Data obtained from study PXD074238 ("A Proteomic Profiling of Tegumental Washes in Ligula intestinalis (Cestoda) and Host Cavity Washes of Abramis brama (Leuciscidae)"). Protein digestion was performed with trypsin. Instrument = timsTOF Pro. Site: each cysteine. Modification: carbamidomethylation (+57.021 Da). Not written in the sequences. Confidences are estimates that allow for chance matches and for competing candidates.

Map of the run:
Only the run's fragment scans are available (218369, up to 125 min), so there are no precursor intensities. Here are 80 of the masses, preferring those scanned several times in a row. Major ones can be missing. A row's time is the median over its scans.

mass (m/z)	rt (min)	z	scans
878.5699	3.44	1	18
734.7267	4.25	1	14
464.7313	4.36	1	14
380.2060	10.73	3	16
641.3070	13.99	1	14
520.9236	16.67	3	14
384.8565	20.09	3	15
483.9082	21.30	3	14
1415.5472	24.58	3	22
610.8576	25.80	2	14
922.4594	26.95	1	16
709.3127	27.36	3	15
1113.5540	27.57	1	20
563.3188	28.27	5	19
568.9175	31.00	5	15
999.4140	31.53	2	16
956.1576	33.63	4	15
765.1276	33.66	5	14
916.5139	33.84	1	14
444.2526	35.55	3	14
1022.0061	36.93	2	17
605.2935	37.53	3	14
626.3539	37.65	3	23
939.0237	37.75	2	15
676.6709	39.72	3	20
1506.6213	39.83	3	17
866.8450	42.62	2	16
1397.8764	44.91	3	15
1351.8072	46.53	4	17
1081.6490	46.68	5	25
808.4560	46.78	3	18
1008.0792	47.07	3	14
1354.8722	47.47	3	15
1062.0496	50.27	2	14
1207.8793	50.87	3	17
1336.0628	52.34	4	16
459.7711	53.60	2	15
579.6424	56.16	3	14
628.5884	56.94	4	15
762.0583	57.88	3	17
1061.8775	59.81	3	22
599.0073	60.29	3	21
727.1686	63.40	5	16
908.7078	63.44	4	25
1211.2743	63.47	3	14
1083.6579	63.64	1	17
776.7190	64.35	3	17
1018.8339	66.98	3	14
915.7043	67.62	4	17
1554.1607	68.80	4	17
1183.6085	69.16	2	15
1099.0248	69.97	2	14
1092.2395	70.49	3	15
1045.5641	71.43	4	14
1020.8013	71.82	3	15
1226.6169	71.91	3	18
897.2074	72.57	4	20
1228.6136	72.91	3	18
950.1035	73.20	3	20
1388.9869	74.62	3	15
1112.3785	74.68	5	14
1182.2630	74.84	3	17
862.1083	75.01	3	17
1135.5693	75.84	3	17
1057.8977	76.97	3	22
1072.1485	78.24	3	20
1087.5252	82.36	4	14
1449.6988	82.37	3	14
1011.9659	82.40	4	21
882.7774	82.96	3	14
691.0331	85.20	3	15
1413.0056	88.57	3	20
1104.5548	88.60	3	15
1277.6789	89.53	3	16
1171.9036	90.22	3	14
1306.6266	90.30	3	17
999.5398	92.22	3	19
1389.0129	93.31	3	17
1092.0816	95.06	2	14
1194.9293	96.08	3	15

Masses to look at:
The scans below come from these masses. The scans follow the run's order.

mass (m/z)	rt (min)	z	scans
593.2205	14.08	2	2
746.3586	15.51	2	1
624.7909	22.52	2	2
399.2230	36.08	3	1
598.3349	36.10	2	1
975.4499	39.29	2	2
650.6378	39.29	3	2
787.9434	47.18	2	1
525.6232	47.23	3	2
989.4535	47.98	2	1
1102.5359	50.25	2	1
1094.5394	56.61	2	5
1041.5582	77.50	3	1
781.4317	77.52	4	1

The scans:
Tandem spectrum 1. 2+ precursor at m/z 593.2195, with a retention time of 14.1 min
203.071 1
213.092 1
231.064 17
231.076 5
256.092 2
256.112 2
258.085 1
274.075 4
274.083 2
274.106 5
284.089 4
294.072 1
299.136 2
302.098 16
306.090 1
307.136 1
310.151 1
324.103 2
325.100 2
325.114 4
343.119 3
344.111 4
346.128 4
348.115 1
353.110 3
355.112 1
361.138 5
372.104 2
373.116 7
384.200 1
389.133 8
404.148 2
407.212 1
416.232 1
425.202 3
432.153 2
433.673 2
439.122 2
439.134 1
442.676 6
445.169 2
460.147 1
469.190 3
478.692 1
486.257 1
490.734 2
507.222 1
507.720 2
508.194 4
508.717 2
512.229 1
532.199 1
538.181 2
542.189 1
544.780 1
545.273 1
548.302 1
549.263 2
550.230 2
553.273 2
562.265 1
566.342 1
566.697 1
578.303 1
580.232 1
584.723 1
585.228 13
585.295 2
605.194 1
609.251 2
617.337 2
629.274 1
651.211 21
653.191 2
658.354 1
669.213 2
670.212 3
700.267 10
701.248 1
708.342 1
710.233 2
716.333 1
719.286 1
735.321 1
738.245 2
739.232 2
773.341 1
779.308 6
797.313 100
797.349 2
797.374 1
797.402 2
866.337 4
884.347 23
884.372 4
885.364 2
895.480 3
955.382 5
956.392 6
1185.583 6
Fragment ions: b2+ = 231.064, a3+ = 274.106, b3-H2O+ = 284.089, b3+ = 302.098, internal CY = 324.103, a4+ = 361.138, internal PDC = 373.116, b4+ = 389.133, y3+ = 425.202, y7-H2O++ = 433.673, y7++ = 442.676, internal SPDC = 460.147, y8-H2O++ = 469.190, y4+ = 585.228, internal PDCYD = 651.211, y5+ = 700.267, y6-H2O+ = 779.308, y6+ = 797.313, y7-H2O+ = 866.337, y7+ = 884.347, y8+ = 955.382, y8+ M+1 = 956.392
Peptide call: DDASPDCYDK
Posterior probability: 99%
Close rivals: n/a

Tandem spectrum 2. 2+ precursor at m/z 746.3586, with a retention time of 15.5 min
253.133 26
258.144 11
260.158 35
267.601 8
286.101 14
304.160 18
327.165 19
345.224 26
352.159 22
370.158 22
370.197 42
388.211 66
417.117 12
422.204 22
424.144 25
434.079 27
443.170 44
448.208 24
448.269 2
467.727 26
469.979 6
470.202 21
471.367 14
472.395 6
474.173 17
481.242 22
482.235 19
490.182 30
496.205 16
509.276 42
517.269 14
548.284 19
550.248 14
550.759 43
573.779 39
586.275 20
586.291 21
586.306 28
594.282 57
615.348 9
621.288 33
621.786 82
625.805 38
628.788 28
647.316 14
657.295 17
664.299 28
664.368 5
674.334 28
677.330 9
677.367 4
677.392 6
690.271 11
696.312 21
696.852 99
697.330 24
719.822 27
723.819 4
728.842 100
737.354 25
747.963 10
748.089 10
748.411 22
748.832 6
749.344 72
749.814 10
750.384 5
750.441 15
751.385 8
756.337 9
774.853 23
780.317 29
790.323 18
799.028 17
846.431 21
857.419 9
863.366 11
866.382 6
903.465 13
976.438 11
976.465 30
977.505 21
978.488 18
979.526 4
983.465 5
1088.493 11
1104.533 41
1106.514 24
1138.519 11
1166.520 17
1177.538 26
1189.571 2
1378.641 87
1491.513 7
Fragment ions: nothing assigned
Peptide call: unknown

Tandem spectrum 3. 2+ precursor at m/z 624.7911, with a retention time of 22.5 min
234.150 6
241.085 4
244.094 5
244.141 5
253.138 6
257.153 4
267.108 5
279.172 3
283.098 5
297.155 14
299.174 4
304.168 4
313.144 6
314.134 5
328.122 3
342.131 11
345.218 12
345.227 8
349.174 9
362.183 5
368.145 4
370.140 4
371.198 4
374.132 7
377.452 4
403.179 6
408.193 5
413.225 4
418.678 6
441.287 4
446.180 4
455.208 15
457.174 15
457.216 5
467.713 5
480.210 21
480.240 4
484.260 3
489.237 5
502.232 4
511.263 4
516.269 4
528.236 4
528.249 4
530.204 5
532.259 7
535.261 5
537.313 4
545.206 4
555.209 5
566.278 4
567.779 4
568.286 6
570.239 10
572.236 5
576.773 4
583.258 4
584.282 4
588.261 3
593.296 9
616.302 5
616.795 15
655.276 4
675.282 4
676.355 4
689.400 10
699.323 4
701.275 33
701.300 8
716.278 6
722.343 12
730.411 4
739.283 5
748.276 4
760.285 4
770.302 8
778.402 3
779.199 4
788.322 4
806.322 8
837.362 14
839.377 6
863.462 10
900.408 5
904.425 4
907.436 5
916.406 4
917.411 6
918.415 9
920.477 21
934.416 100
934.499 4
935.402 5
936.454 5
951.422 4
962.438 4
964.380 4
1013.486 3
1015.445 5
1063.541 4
Fragment ions: y5++ = 297.155, internal PED = 342.131, y3+ = 349.174, y8++ = 467.713, y4+ = 480.210, y5+ = 593.296, internal PEDLMD = 701.275, y7+ = 837.362, b8+ = 900.408, y8-H2O+ = 916.406, y8+ = 934.416, b9+ = 1015.445
Peptide call: DAKPEDLMDSK
Posterior probability: 50%
Close rivals: DAKPDELMDSK (confidence 20%)
More than one peptide fits the precursor and some of the fragments.

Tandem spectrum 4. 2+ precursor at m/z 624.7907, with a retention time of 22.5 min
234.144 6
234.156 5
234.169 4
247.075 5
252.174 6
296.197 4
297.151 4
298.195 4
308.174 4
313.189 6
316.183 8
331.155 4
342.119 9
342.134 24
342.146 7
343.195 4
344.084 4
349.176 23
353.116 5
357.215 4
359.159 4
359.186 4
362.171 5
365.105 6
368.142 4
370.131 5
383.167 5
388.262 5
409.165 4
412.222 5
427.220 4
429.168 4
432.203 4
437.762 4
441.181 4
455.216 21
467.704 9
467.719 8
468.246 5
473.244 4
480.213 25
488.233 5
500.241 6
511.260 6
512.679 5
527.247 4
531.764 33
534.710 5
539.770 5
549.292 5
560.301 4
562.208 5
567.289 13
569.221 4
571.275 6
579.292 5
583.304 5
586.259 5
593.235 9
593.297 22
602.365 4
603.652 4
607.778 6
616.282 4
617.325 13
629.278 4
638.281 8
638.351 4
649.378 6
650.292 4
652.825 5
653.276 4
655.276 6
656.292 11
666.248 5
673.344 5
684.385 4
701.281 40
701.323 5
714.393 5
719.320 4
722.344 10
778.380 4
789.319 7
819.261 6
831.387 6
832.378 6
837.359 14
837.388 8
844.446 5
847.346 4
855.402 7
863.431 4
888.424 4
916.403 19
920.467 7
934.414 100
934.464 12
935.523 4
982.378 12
Fragment ions: y2+ = 234.144, y5++ = 297.151, y3-H2O+ = 331.155, internal PDE = 342.134, y3+ = 349.176, b4+ = 412.222, internal PDEL = 455.216, y8++ = 467.719, y4+ = 480.213, b5+ = 527.247, y9++ = 531.764, y10++ = 567.289, internal PDELM = 586.259, y5+ = 593.297, precursor-NH3++ = 616.282, b6-H2O+ = 638.281, b6+ = 656.292, internal PDELMD = 701.281, y6+ = 722.344, y7+ = 837.359, y8-H2O+ = 916.403, y8+ = 934.414
Peptide call: DAKPDELMDSK
Posterior probability: 50%
Close rivals: DAKPEDLMDSK (confidence 45%)
More than one peptide fits the precursor and some of the fragments.

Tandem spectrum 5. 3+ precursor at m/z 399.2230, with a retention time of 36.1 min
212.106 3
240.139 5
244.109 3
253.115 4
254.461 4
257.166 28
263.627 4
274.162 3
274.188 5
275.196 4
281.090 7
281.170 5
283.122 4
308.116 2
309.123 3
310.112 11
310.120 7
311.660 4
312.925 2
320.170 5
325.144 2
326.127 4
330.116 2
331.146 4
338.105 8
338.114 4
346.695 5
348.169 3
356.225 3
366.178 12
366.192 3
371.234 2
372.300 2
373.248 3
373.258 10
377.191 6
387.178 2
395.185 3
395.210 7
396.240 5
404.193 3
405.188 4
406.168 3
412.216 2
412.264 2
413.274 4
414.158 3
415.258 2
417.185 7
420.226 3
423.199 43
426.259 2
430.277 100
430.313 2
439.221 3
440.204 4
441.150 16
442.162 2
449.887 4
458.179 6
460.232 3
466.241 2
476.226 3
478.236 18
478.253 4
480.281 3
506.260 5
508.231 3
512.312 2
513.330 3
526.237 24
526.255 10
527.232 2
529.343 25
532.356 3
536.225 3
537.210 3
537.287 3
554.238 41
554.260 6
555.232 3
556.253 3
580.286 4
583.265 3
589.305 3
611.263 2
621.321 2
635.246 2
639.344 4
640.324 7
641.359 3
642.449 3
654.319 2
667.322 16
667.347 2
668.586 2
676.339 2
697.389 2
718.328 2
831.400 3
Fragment ions: b4++ = 212.106, y2+ = 274.188, internal HGM = 326.127, b3-H2O+ = 348.169, y3-NH3+ = 356.225, b3+ = 366.178, y3+ = 373.258, b4-H2O+ = 405.188, b8++ = 412.216, y4-H2O+ = 412.264, b4+ = 423.199, y4+ = 430.277, y5-NH3+ = 512.312, y5+ = 529.343, b5-H2O+ = 536.225, b5+ = 554.238, b6+ = 667.322
Peptide call: LDHGMIVGVVR
Posterior probability: 99%
Close rivals: n/a

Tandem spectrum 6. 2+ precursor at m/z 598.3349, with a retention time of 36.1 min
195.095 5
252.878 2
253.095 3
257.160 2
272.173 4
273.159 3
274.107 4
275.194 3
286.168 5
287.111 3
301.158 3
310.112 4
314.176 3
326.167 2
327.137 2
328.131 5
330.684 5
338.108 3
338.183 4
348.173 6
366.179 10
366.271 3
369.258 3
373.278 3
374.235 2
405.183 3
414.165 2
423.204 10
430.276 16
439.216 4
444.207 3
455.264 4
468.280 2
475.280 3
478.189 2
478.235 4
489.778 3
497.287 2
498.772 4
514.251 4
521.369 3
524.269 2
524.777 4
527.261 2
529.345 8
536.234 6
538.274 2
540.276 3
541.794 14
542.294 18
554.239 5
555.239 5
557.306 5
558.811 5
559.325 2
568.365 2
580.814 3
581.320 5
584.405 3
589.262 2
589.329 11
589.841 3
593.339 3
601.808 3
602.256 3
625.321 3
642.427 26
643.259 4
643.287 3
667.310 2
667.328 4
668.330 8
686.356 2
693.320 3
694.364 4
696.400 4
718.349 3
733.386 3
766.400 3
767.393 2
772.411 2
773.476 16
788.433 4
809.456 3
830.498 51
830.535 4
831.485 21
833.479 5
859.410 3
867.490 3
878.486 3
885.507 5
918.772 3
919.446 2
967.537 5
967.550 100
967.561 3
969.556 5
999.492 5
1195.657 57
Same neutral mass as scan 5, in a different charge state and at about the same time. The peaks in common include that scan's b3+, b4+, b5+, b6+, y4+ and y5+.
Fragment ions: internal DH = 253.095, y2-NH3+ = 257.160, a3+ = 338.183, b3-H2O+ = 348.173, b3+ = 366.179, b4-H2O+ = 405.183, b4+ = 423.204, y4+ = 430.276, internal HGMI = 439.216, y5+ = 529.345, b5-H2O+ = 536.234, y10++ = 541.794, y10++ M+1 = 542.294, b5+ = 554.239, precursor-H2O++ = 589.329, y6+ = 642.427, b6+ = 667.328, b7+ = 766.400, y7+ = 773.476, y8+ = 830.498, y9+ = 967.550
Peptide call: LDHGMIVGVVR
Posterior probability: 99%
Close rivals: n/a

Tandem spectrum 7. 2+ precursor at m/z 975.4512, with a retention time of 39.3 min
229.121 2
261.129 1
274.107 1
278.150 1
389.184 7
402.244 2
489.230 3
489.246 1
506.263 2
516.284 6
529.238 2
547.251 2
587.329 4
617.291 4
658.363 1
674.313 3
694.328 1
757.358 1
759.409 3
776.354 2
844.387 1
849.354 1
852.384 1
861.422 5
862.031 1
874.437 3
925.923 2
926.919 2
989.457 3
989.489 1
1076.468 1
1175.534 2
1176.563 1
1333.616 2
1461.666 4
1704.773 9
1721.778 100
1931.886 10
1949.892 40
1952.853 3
Fragment ions: b2+ = 229.121, internal PYQ = 389.184, y3+ = 402.244, b4+ = 489.230, y4+ = 516.284, internal PYQGT = 547.251, y5+ = 587.329, b5+ = 617.291, y6+ = 658.363, b6+ = 674.313, b7-H2O+ = 757.358, y7+ = 759.409, y15-H2O++ = 852.384, y8+ = 874.437, y16++ = 925.923, y9+ = 989.457, b9+ = 1076.468, y10+ = 1175.534, y12+ = 1333.616, y13+ = 1461.666, y15-NH3+ = 1704.773, y15+ = 1721.778, precursor+ = 1949.892
Peptide call: VEPYQGTWDDTAANNIR
Posterior probability: 99%
Close rivals: n/a

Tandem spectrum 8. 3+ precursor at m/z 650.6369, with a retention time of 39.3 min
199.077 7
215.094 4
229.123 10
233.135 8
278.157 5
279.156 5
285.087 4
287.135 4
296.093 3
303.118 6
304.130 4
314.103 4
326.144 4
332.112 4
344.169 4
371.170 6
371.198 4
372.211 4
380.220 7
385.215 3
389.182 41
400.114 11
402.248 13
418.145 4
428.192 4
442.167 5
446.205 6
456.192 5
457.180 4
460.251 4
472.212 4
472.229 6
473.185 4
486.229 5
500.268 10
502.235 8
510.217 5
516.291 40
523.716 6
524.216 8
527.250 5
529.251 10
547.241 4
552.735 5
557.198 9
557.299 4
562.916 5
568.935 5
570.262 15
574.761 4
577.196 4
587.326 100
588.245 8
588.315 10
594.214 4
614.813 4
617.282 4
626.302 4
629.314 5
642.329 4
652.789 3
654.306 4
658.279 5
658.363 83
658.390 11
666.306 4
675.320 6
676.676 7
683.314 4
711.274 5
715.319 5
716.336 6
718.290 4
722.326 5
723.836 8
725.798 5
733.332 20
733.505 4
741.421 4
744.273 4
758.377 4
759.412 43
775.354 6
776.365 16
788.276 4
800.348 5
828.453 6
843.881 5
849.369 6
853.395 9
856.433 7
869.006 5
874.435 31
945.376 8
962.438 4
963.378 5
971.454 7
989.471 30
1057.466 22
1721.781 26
The same neutral mass as scan 7, at another charge and at about the same time. The peaks in common include scan 7's y3+, y4+, y5+, y6+, y7+, y8+, y9+ and y15+.
Fragment ions: internal QGT = 287.135, internal AANN = 371.170, y7-H2O++ = 371.198, y3-NH3+ = 385.215, internal PYQ = 389.182, y3+ = 402.248, internal PYQG = 446.205, y9-H2O++ = 486.229, y4+ = 516.291, y5+ = 587.326, b5+ = 617.282, y6+ = 658.363, y13-H2O++ = 722.326, internal PYQGTW = 733.332, y7+ = 759.412, b7+ = 775.354, y8-H2O+ = 856.433, y8+ = 874.435, y9-H2O+ = 971.454, y9+ = 989.471, y15+ = 1721.781
Peptide call: VEPYQGTWDDTAANNIR
Posterior probability: 99%
Close rivals: n/a

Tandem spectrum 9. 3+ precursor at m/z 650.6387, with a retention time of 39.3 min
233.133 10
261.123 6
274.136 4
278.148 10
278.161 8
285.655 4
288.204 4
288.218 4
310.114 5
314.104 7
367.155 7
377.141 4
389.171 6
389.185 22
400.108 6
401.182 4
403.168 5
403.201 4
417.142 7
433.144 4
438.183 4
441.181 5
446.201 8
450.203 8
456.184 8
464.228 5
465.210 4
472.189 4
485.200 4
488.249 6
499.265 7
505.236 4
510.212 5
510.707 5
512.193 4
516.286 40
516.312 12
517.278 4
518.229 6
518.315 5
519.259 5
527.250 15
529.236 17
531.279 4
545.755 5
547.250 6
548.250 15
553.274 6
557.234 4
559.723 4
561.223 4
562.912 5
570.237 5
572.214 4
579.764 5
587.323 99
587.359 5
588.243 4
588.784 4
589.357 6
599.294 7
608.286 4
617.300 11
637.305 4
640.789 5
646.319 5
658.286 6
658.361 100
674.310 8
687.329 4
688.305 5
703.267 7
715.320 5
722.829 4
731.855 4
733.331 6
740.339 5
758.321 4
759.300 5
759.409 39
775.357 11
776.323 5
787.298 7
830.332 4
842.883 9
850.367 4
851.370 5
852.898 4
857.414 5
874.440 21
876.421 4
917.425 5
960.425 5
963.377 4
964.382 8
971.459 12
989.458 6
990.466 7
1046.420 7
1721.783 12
Same precursor as scan 8 and at about the same time. Recurring here: that scan's b7+, y4+, y5+, y6+, y7+, y8+, y9+ and y15+.
Fragment ions: internal PY = 261.123, y5-NH3++ = 285.655, y2+ = 288.204, internal WDD = 417.142, internal PYQG = 446.201, y4-NH3+ = 499.265, y4+ = 516.286, internal PYQGT = 547.250, y10-NH3++ = 579.764, y5+ = 587.323, b5-H2O+ = 599.294, b5+ = 617.300, a6+ = 646.319, y6+ = 658.361, b6+ = 674.310, y13-NH3++ = 722.829, internal PYQGTW = 733.331, b7-NH3+ = 758.321, y7+ = 759.409, b7+ = 775.357, y15-NH3++ = 852.898, y8-NH3+ = 857.414, y8+ = 874.440, y9-H2O+ = 971.459, y9+ = 989.458, y15+ = 1721.783
Peptide call: VEPYQGTWDDTAANNIR
Posterior probability: 99%
Close rivals: n/a

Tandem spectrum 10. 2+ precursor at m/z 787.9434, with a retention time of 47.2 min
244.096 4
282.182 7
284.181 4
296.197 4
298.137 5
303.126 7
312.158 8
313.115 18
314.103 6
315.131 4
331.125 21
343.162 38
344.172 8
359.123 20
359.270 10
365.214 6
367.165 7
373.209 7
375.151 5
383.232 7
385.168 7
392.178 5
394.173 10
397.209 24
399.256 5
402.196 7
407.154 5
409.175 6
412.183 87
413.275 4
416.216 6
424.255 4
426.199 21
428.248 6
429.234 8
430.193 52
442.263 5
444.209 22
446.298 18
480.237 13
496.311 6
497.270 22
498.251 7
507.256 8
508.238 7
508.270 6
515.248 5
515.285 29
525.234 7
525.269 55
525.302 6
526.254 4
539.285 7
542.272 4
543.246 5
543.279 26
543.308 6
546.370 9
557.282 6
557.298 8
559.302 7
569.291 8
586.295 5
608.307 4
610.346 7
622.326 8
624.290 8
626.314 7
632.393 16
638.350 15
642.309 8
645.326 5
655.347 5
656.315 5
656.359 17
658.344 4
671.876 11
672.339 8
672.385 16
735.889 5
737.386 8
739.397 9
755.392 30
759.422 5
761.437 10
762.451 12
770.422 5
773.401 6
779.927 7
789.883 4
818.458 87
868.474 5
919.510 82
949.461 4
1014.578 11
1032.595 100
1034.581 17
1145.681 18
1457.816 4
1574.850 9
Fragment ions: internal DQS-H2O = 313.115, internal DQS = 331.125, b3+ = 343.162, y3+ = 359.270, internal SVSV = 373.209, internal TGES = 375.151, a4+ = 402.196, b4-H2O+ = 412.183, b4+ = 430.193, internal QSIL = 442.263, internal DQSI = 444.209, y4+ = 446.298, a5+ = 515.285, b5-H2O+ = 525.269, b5-NH3+ = 526.254, b5+ = 543.279, y6+ = 632.393, b6-H2O+ = 638.350, b6+ = 656.359, y13-H2O++ = 671.876, y13-NH3++ = 672.385, b7-H2O+ = 739.397, y7+ = 761.437, y8+ = 818.458, y9+ = 919.510, y10-H2O+ = 1014.578, y10+ = 1032.595, y11+ = 1145.681
Peptide call: VDQSILTGESVSVIK
Posterior probability: 55%
Close rivals: VDQSILTGESVSVLK (confidence 35%)
Mass alone cannot separate the I and L versions.

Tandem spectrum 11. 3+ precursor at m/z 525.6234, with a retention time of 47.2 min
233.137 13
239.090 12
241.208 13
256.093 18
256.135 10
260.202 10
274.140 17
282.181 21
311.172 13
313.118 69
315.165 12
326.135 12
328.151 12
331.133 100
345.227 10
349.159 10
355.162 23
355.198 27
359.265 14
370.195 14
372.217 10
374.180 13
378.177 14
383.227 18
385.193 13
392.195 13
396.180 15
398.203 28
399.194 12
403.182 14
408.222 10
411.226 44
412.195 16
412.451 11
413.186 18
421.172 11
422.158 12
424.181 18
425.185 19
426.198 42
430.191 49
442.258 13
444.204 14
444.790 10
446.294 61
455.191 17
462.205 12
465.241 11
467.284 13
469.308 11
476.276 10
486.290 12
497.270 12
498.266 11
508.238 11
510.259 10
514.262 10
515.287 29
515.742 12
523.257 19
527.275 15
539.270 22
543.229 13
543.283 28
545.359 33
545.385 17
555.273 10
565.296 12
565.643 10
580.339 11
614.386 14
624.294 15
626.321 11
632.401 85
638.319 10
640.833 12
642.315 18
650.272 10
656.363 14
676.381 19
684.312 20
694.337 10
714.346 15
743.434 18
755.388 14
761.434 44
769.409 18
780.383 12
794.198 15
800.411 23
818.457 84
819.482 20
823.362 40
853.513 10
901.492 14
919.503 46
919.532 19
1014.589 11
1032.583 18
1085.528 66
Fragment ions: y2+ = 260.202, internal SVS = 274.140, a3+ = 315.165, b3-NH3+ = 326.135, y3+ = 359.265, y7-H2O++ = 372.217, internal ESVS = 403.182, b4+ = 430.191, internal DQSI = 444.204, y4+ = 446.294, b5+ = 543.283, y5+ = 545.359, y6-H2O+ = 614.386, y6+ = 632.401, b6+ = 656.363, y7-H2O+ = 743.434, y7+ = 761.434, y8+ = 818.457, y9-H2O+ = 901.492, y9+ = 919.503, y10-H2O+ = 1014.589, y10+ = 1032.583
Peptide call: VDQSILTGESVSVIK
Posterior probability: 60%
Close rivals: VDQSILTGESVSVLK (confidence 40%)
Mass alone cannot separate the I and L versions.

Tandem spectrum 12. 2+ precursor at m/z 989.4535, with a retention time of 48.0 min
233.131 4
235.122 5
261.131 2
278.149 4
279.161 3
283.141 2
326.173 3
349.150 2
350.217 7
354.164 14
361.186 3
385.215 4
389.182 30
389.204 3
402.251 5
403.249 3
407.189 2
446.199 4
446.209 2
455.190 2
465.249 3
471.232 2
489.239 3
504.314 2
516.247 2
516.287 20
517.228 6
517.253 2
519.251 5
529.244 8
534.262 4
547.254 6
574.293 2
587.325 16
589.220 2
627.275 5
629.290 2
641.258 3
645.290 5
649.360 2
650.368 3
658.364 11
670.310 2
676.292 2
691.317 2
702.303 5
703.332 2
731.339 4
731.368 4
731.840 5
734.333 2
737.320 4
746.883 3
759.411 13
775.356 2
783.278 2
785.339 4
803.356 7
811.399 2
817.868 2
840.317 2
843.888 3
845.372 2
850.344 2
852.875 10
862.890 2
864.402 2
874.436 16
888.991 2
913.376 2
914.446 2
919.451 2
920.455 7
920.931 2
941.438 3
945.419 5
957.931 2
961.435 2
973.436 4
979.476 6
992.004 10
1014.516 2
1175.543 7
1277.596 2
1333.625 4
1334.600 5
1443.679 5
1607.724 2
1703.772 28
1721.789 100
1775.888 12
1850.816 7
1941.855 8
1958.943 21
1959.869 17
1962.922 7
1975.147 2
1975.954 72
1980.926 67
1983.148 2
Compared with scan 9, the neutral mass is about 28.00 Da heavier. Shared peaks include scan 9's y4+, y5+, y6+, y7+, y8+ and y15+. Moved by the same mass: scan 9's b5+ to 645.290, b6+ to 702.303, b7+ to 803.356.
Fragment ions: a3+ = 326.173, internal YQG = 349.150, b3+ = 354.164, y3-NH3+ = 385.215, internal PYQ = 389.182, y4+ = 516.287, b4+ = 517.228, internal PYQGT = 547.254, y5+ = 587.325, b5-H2O+ = 627.275, b5+ = 645.290, y6+ = 658.364, b6+ = 702.303, y13++ = 731.339, y13++ M+1 = 731.840, y7+ = 759.411, a7+ = 775.356, b7-H2O+ = 785.339, b7+ = 803.356, y15-NH3++ = 852.875, y8+ = 874.436, y10+ = 1175.543, y12+ = 1333.625, y14-NH3+ = 1607.724, y15-H2O+ = 1703.772, y15+ = 1721.789, y16+ = 1850.816
Peptide call: [Formyl]-VEPYQGTWDDTAANNIR
Posterior probability: 90%
Close rivals: n/a

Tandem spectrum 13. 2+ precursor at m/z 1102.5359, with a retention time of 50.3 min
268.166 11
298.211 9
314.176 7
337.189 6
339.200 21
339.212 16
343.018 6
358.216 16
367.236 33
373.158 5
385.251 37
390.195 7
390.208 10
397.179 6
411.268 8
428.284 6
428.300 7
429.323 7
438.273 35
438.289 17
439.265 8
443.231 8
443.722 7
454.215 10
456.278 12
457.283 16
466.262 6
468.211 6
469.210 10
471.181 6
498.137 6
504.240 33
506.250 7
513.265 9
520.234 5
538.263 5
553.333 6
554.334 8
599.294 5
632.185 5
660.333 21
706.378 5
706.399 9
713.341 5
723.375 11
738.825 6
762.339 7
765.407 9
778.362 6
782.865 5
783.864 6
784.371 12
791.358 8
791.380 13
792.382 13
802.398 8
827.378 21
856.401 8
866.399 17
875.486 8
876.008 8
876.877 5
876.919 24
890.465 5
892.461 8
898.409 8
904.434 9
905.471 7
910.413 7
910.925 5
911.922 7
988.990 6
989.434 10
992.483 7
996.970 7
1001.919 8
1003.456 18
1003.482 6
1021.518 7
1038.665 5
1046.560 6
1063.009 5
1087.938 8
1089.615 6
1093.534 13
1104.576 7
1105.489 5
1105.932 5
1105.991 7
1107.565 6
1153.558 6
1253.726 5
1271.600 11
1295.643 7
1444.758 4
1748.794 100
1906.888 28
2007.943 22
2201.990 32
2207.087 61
Fragment ions: b3+ = 298.211, b4-H2O+ = 367.236, b4+ = 385.251, y3+ = 390.195, a5+ = 428.284, b5-H2O+ = 438.273, b5+ = 456.278, internal PSPDA = 468.211, y4+ = 504.240, b6+ = 553.333, y6+ = 660.333, y14++ = 782.865, y7+ = 791.380, y16-NH3++ = 866.399, b10-H2O+ = 905.471, y17++ = 910.413, y19++ = 1003.482, precursor-H2O++ = 1093.534, y16+ = 1748.794, y18+ = 1906.888
Peptide call: VVVSAPSPDAPM[Oxidation]FVMGVNQDK
Posterior probability: 98%
Close rivals: n/a

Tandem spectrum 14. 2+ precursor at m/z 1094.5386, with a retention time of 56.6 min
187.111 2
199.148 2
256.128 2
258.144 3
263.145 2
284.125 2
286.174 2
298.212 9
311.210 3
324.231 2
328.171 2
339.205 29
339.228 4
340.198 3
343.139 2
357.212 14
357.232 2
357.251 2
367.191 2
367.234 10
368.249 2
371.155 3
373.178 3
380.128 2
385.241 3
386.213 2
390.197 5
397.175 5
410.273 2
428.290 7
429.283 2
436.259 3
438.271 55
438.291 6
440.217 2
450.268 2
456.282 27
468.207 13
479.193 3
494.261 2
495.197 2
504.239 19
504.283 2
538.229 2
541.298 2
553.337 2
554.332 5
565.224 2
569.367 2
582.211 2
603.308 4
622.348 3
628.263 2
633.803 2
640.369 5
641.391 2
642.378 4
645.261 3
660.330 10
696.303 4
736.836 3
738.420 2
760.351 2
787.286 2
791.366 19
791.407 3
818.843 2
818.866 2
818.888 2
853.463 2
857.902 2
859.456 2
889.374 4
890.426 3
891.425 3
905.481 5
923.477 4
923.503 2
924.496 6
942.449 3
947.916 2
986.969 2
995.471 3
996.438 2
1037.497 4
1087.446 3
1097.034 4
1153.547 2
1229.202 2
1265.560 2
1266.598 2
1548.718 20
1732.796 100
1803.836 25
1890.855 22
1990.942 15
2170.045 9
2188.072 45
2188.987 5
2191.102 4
Relative to scan 13, this peptide measures about 15.99 Da lighter. Shared peaks include scan 13's b3+, b4+, b5+, b6+, y3+, y4+, y6+ and y7+. Moved by the same mass, divided by the ion's charge: that scan's y16+ to 1732.796, y18+ to 1890.855, y19++ to 995.471.
Fragment ions: internal SAP = 256.128, internal VSA = 258.144, internal PDA = 284.125, internal VVS = 286.174, b3+ = 298.212, internal VVSA = 357.212, a4+ = 357.251, b4-H2O+ = 367.234, internal SPDA = 371.155, y3-NH3+ = 373.178, b4+ = 385.241, y3+ = 390.197, b5-H2O+ = 438.271, b5+ = 456.282, internal PSPDA = 468.207, y4+ = 504.239, b6+ = 553.337, y5+ = 603.308, b7-H2O+ = 622.348, b7+ = 640.369, y6+ = 660.330, y7+ = 791.366, y16-H2O++ = 857.902, y8+ = 890.426, y8+ M+1 = 891.425, b10-H2O+ = 905.481, b10+ = 923.477, y19-NH3++ = 986.969, y19++ = 995.471, y9+ = 1037.497, y14+ = 1548.718, y16+ = 1732.796, y17+ = 1803.836, y18+ = 1890.855, precursor+ = 2188.072
Peptide call: VVVSAPSPDAPMFVMGVNQDK
Posterior probability: 99%
Close rivals: n/a

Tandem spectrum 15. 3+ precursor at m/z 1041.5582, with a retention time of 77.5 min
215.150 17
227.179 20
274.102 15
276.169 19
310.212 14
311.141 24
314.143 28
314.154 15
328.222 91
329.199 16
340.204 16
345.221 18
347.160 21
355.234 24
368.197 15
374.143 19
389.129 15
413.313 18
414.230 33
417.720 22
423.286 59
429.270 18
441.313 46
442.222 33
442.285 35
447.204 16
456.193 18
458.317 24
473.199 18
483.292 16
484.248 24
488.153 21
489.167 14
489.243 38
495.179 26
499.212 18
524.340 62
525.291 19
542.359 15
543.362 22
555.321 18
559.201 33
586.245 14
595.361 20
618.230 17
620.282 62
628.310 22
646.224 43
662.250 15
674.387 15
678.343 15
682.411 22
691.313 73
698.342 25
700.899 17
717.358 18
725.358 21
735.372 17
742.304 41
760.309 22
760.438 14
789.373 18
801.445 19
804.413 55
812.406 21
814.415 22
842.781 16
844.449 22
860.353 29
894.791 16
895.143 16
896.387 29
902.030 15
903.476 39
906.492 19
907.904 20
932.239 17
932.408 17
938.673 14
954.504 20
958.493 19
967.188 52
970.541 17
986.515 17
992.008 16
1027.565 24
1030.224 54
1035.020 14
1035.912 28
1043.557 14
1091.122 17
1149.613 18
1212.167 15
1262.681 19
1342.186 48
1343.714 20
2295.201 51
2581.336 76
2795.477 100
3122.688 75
Fragment ions: b2+ = 227.179, b3-H2O+ = 310.212, b3+ = 328.222, y3+ = 345.221, internal LLQ = 355.234, a4+ = 413.313, internal ITIT = 429.270, b4+ = 441.313, y4+ = 458.317, internal TQDQ = 473.199, b5-H2O+ = 524.340, b5+ = 542.359, y5+ = 595.361, b7-H2O+ = 682.411, precursor-NH3+++ = 1035.912, y21++ = 1212.167, y22++ = 1262.681, y20+ = 2295.201, y23+ = 2581.336, y25+ = 2795.477, precursor+ = 3122.688
Peptide call: IITITGTQDQIQNAQYLLQNSALHLLGR
Posterior probability: 90%
Close rivals: n/a

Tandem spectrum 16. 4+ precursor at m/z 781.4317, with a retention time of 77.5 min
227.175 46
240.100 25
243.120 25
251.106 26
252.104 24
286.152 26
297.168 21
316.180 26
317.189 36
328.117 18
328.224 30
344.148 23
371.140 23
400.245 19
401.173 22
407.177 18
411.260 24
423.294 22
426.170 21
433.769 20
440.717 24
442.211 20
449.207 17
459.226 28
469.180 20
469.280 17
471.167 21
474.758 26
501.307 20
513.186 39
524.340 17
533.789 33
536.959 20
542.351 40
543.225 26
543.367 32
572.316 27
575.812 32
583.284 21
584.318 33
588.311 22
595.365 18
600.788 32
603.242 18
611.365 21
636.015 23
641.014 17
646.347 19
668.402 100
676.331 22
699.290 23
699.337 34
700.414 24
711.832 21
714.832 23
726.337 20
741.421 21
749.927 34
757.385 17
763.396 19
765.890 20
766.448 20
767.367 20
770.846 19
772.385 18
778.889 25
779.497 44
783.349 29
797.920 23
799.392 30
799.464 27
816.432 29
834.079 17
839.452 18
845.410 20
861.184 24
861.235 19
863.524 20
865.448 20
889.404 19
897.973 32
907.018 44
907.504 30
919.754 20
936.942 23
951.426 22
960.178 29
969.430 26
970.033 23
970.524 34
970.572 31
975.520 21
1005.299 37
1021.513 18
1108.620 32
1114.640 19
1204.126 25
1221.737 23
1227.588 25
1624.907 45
The same neutral mass as scan 15, at another charge and at about the same time. Shared peaks include scan 15's b2+, b3+, b5+ and y5+.
Fragment ions: b2+ = 227.175, b3+ = 328.224, b4-H2O+ = 423.294, y8++ = 433.769, b5-H2O+ = 524.340, b5+ = 542.351, y5+ = 595.365, y11++ = 611.365, b7+ = 700.414, y7+ = 779.497, y17++ = 970.033, y10+ = 1108.620
Peptide call: IITITGTQDQIQNAQYLLQNSALHLLGR
Posterior probability: 90%
Close rivals: n/a

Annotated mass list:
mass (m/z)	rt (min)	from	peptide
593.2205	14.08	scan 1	DDASPDCYDK
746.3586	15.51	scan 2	unassigned
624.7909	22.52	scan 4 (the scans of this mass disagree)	DAKPDELMDSK (uncertain)
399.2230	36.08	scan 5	LDHGMIVGVVR
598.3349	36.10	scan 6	LDHGMIVGVVR
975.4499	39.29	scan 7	VEPYQGTWDDTAANNIR
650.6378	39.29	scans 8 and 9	VEPYQGTWDDTAANNIR
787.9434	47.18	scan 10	VDQSILTGESVSVIK (I or L uncertain)
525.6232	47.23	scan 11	VDQSILTGESVSVIK (I or L uncertain)
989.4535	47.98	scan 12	[Formyl]-VEPYQGTWDDTAANNIR
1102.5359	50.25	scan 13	VVVSAPSPDAPM[Oxidation]FVMGVNQDK
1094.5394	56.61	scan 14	VVVSAPSPDAPMFVMGVNQDK
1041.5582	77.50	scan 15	IITITGTQDQIQNAQYLLQNSALHLLGR
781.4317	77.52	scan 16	IITITGTQDQIQNAQYLLQNSALHLLGR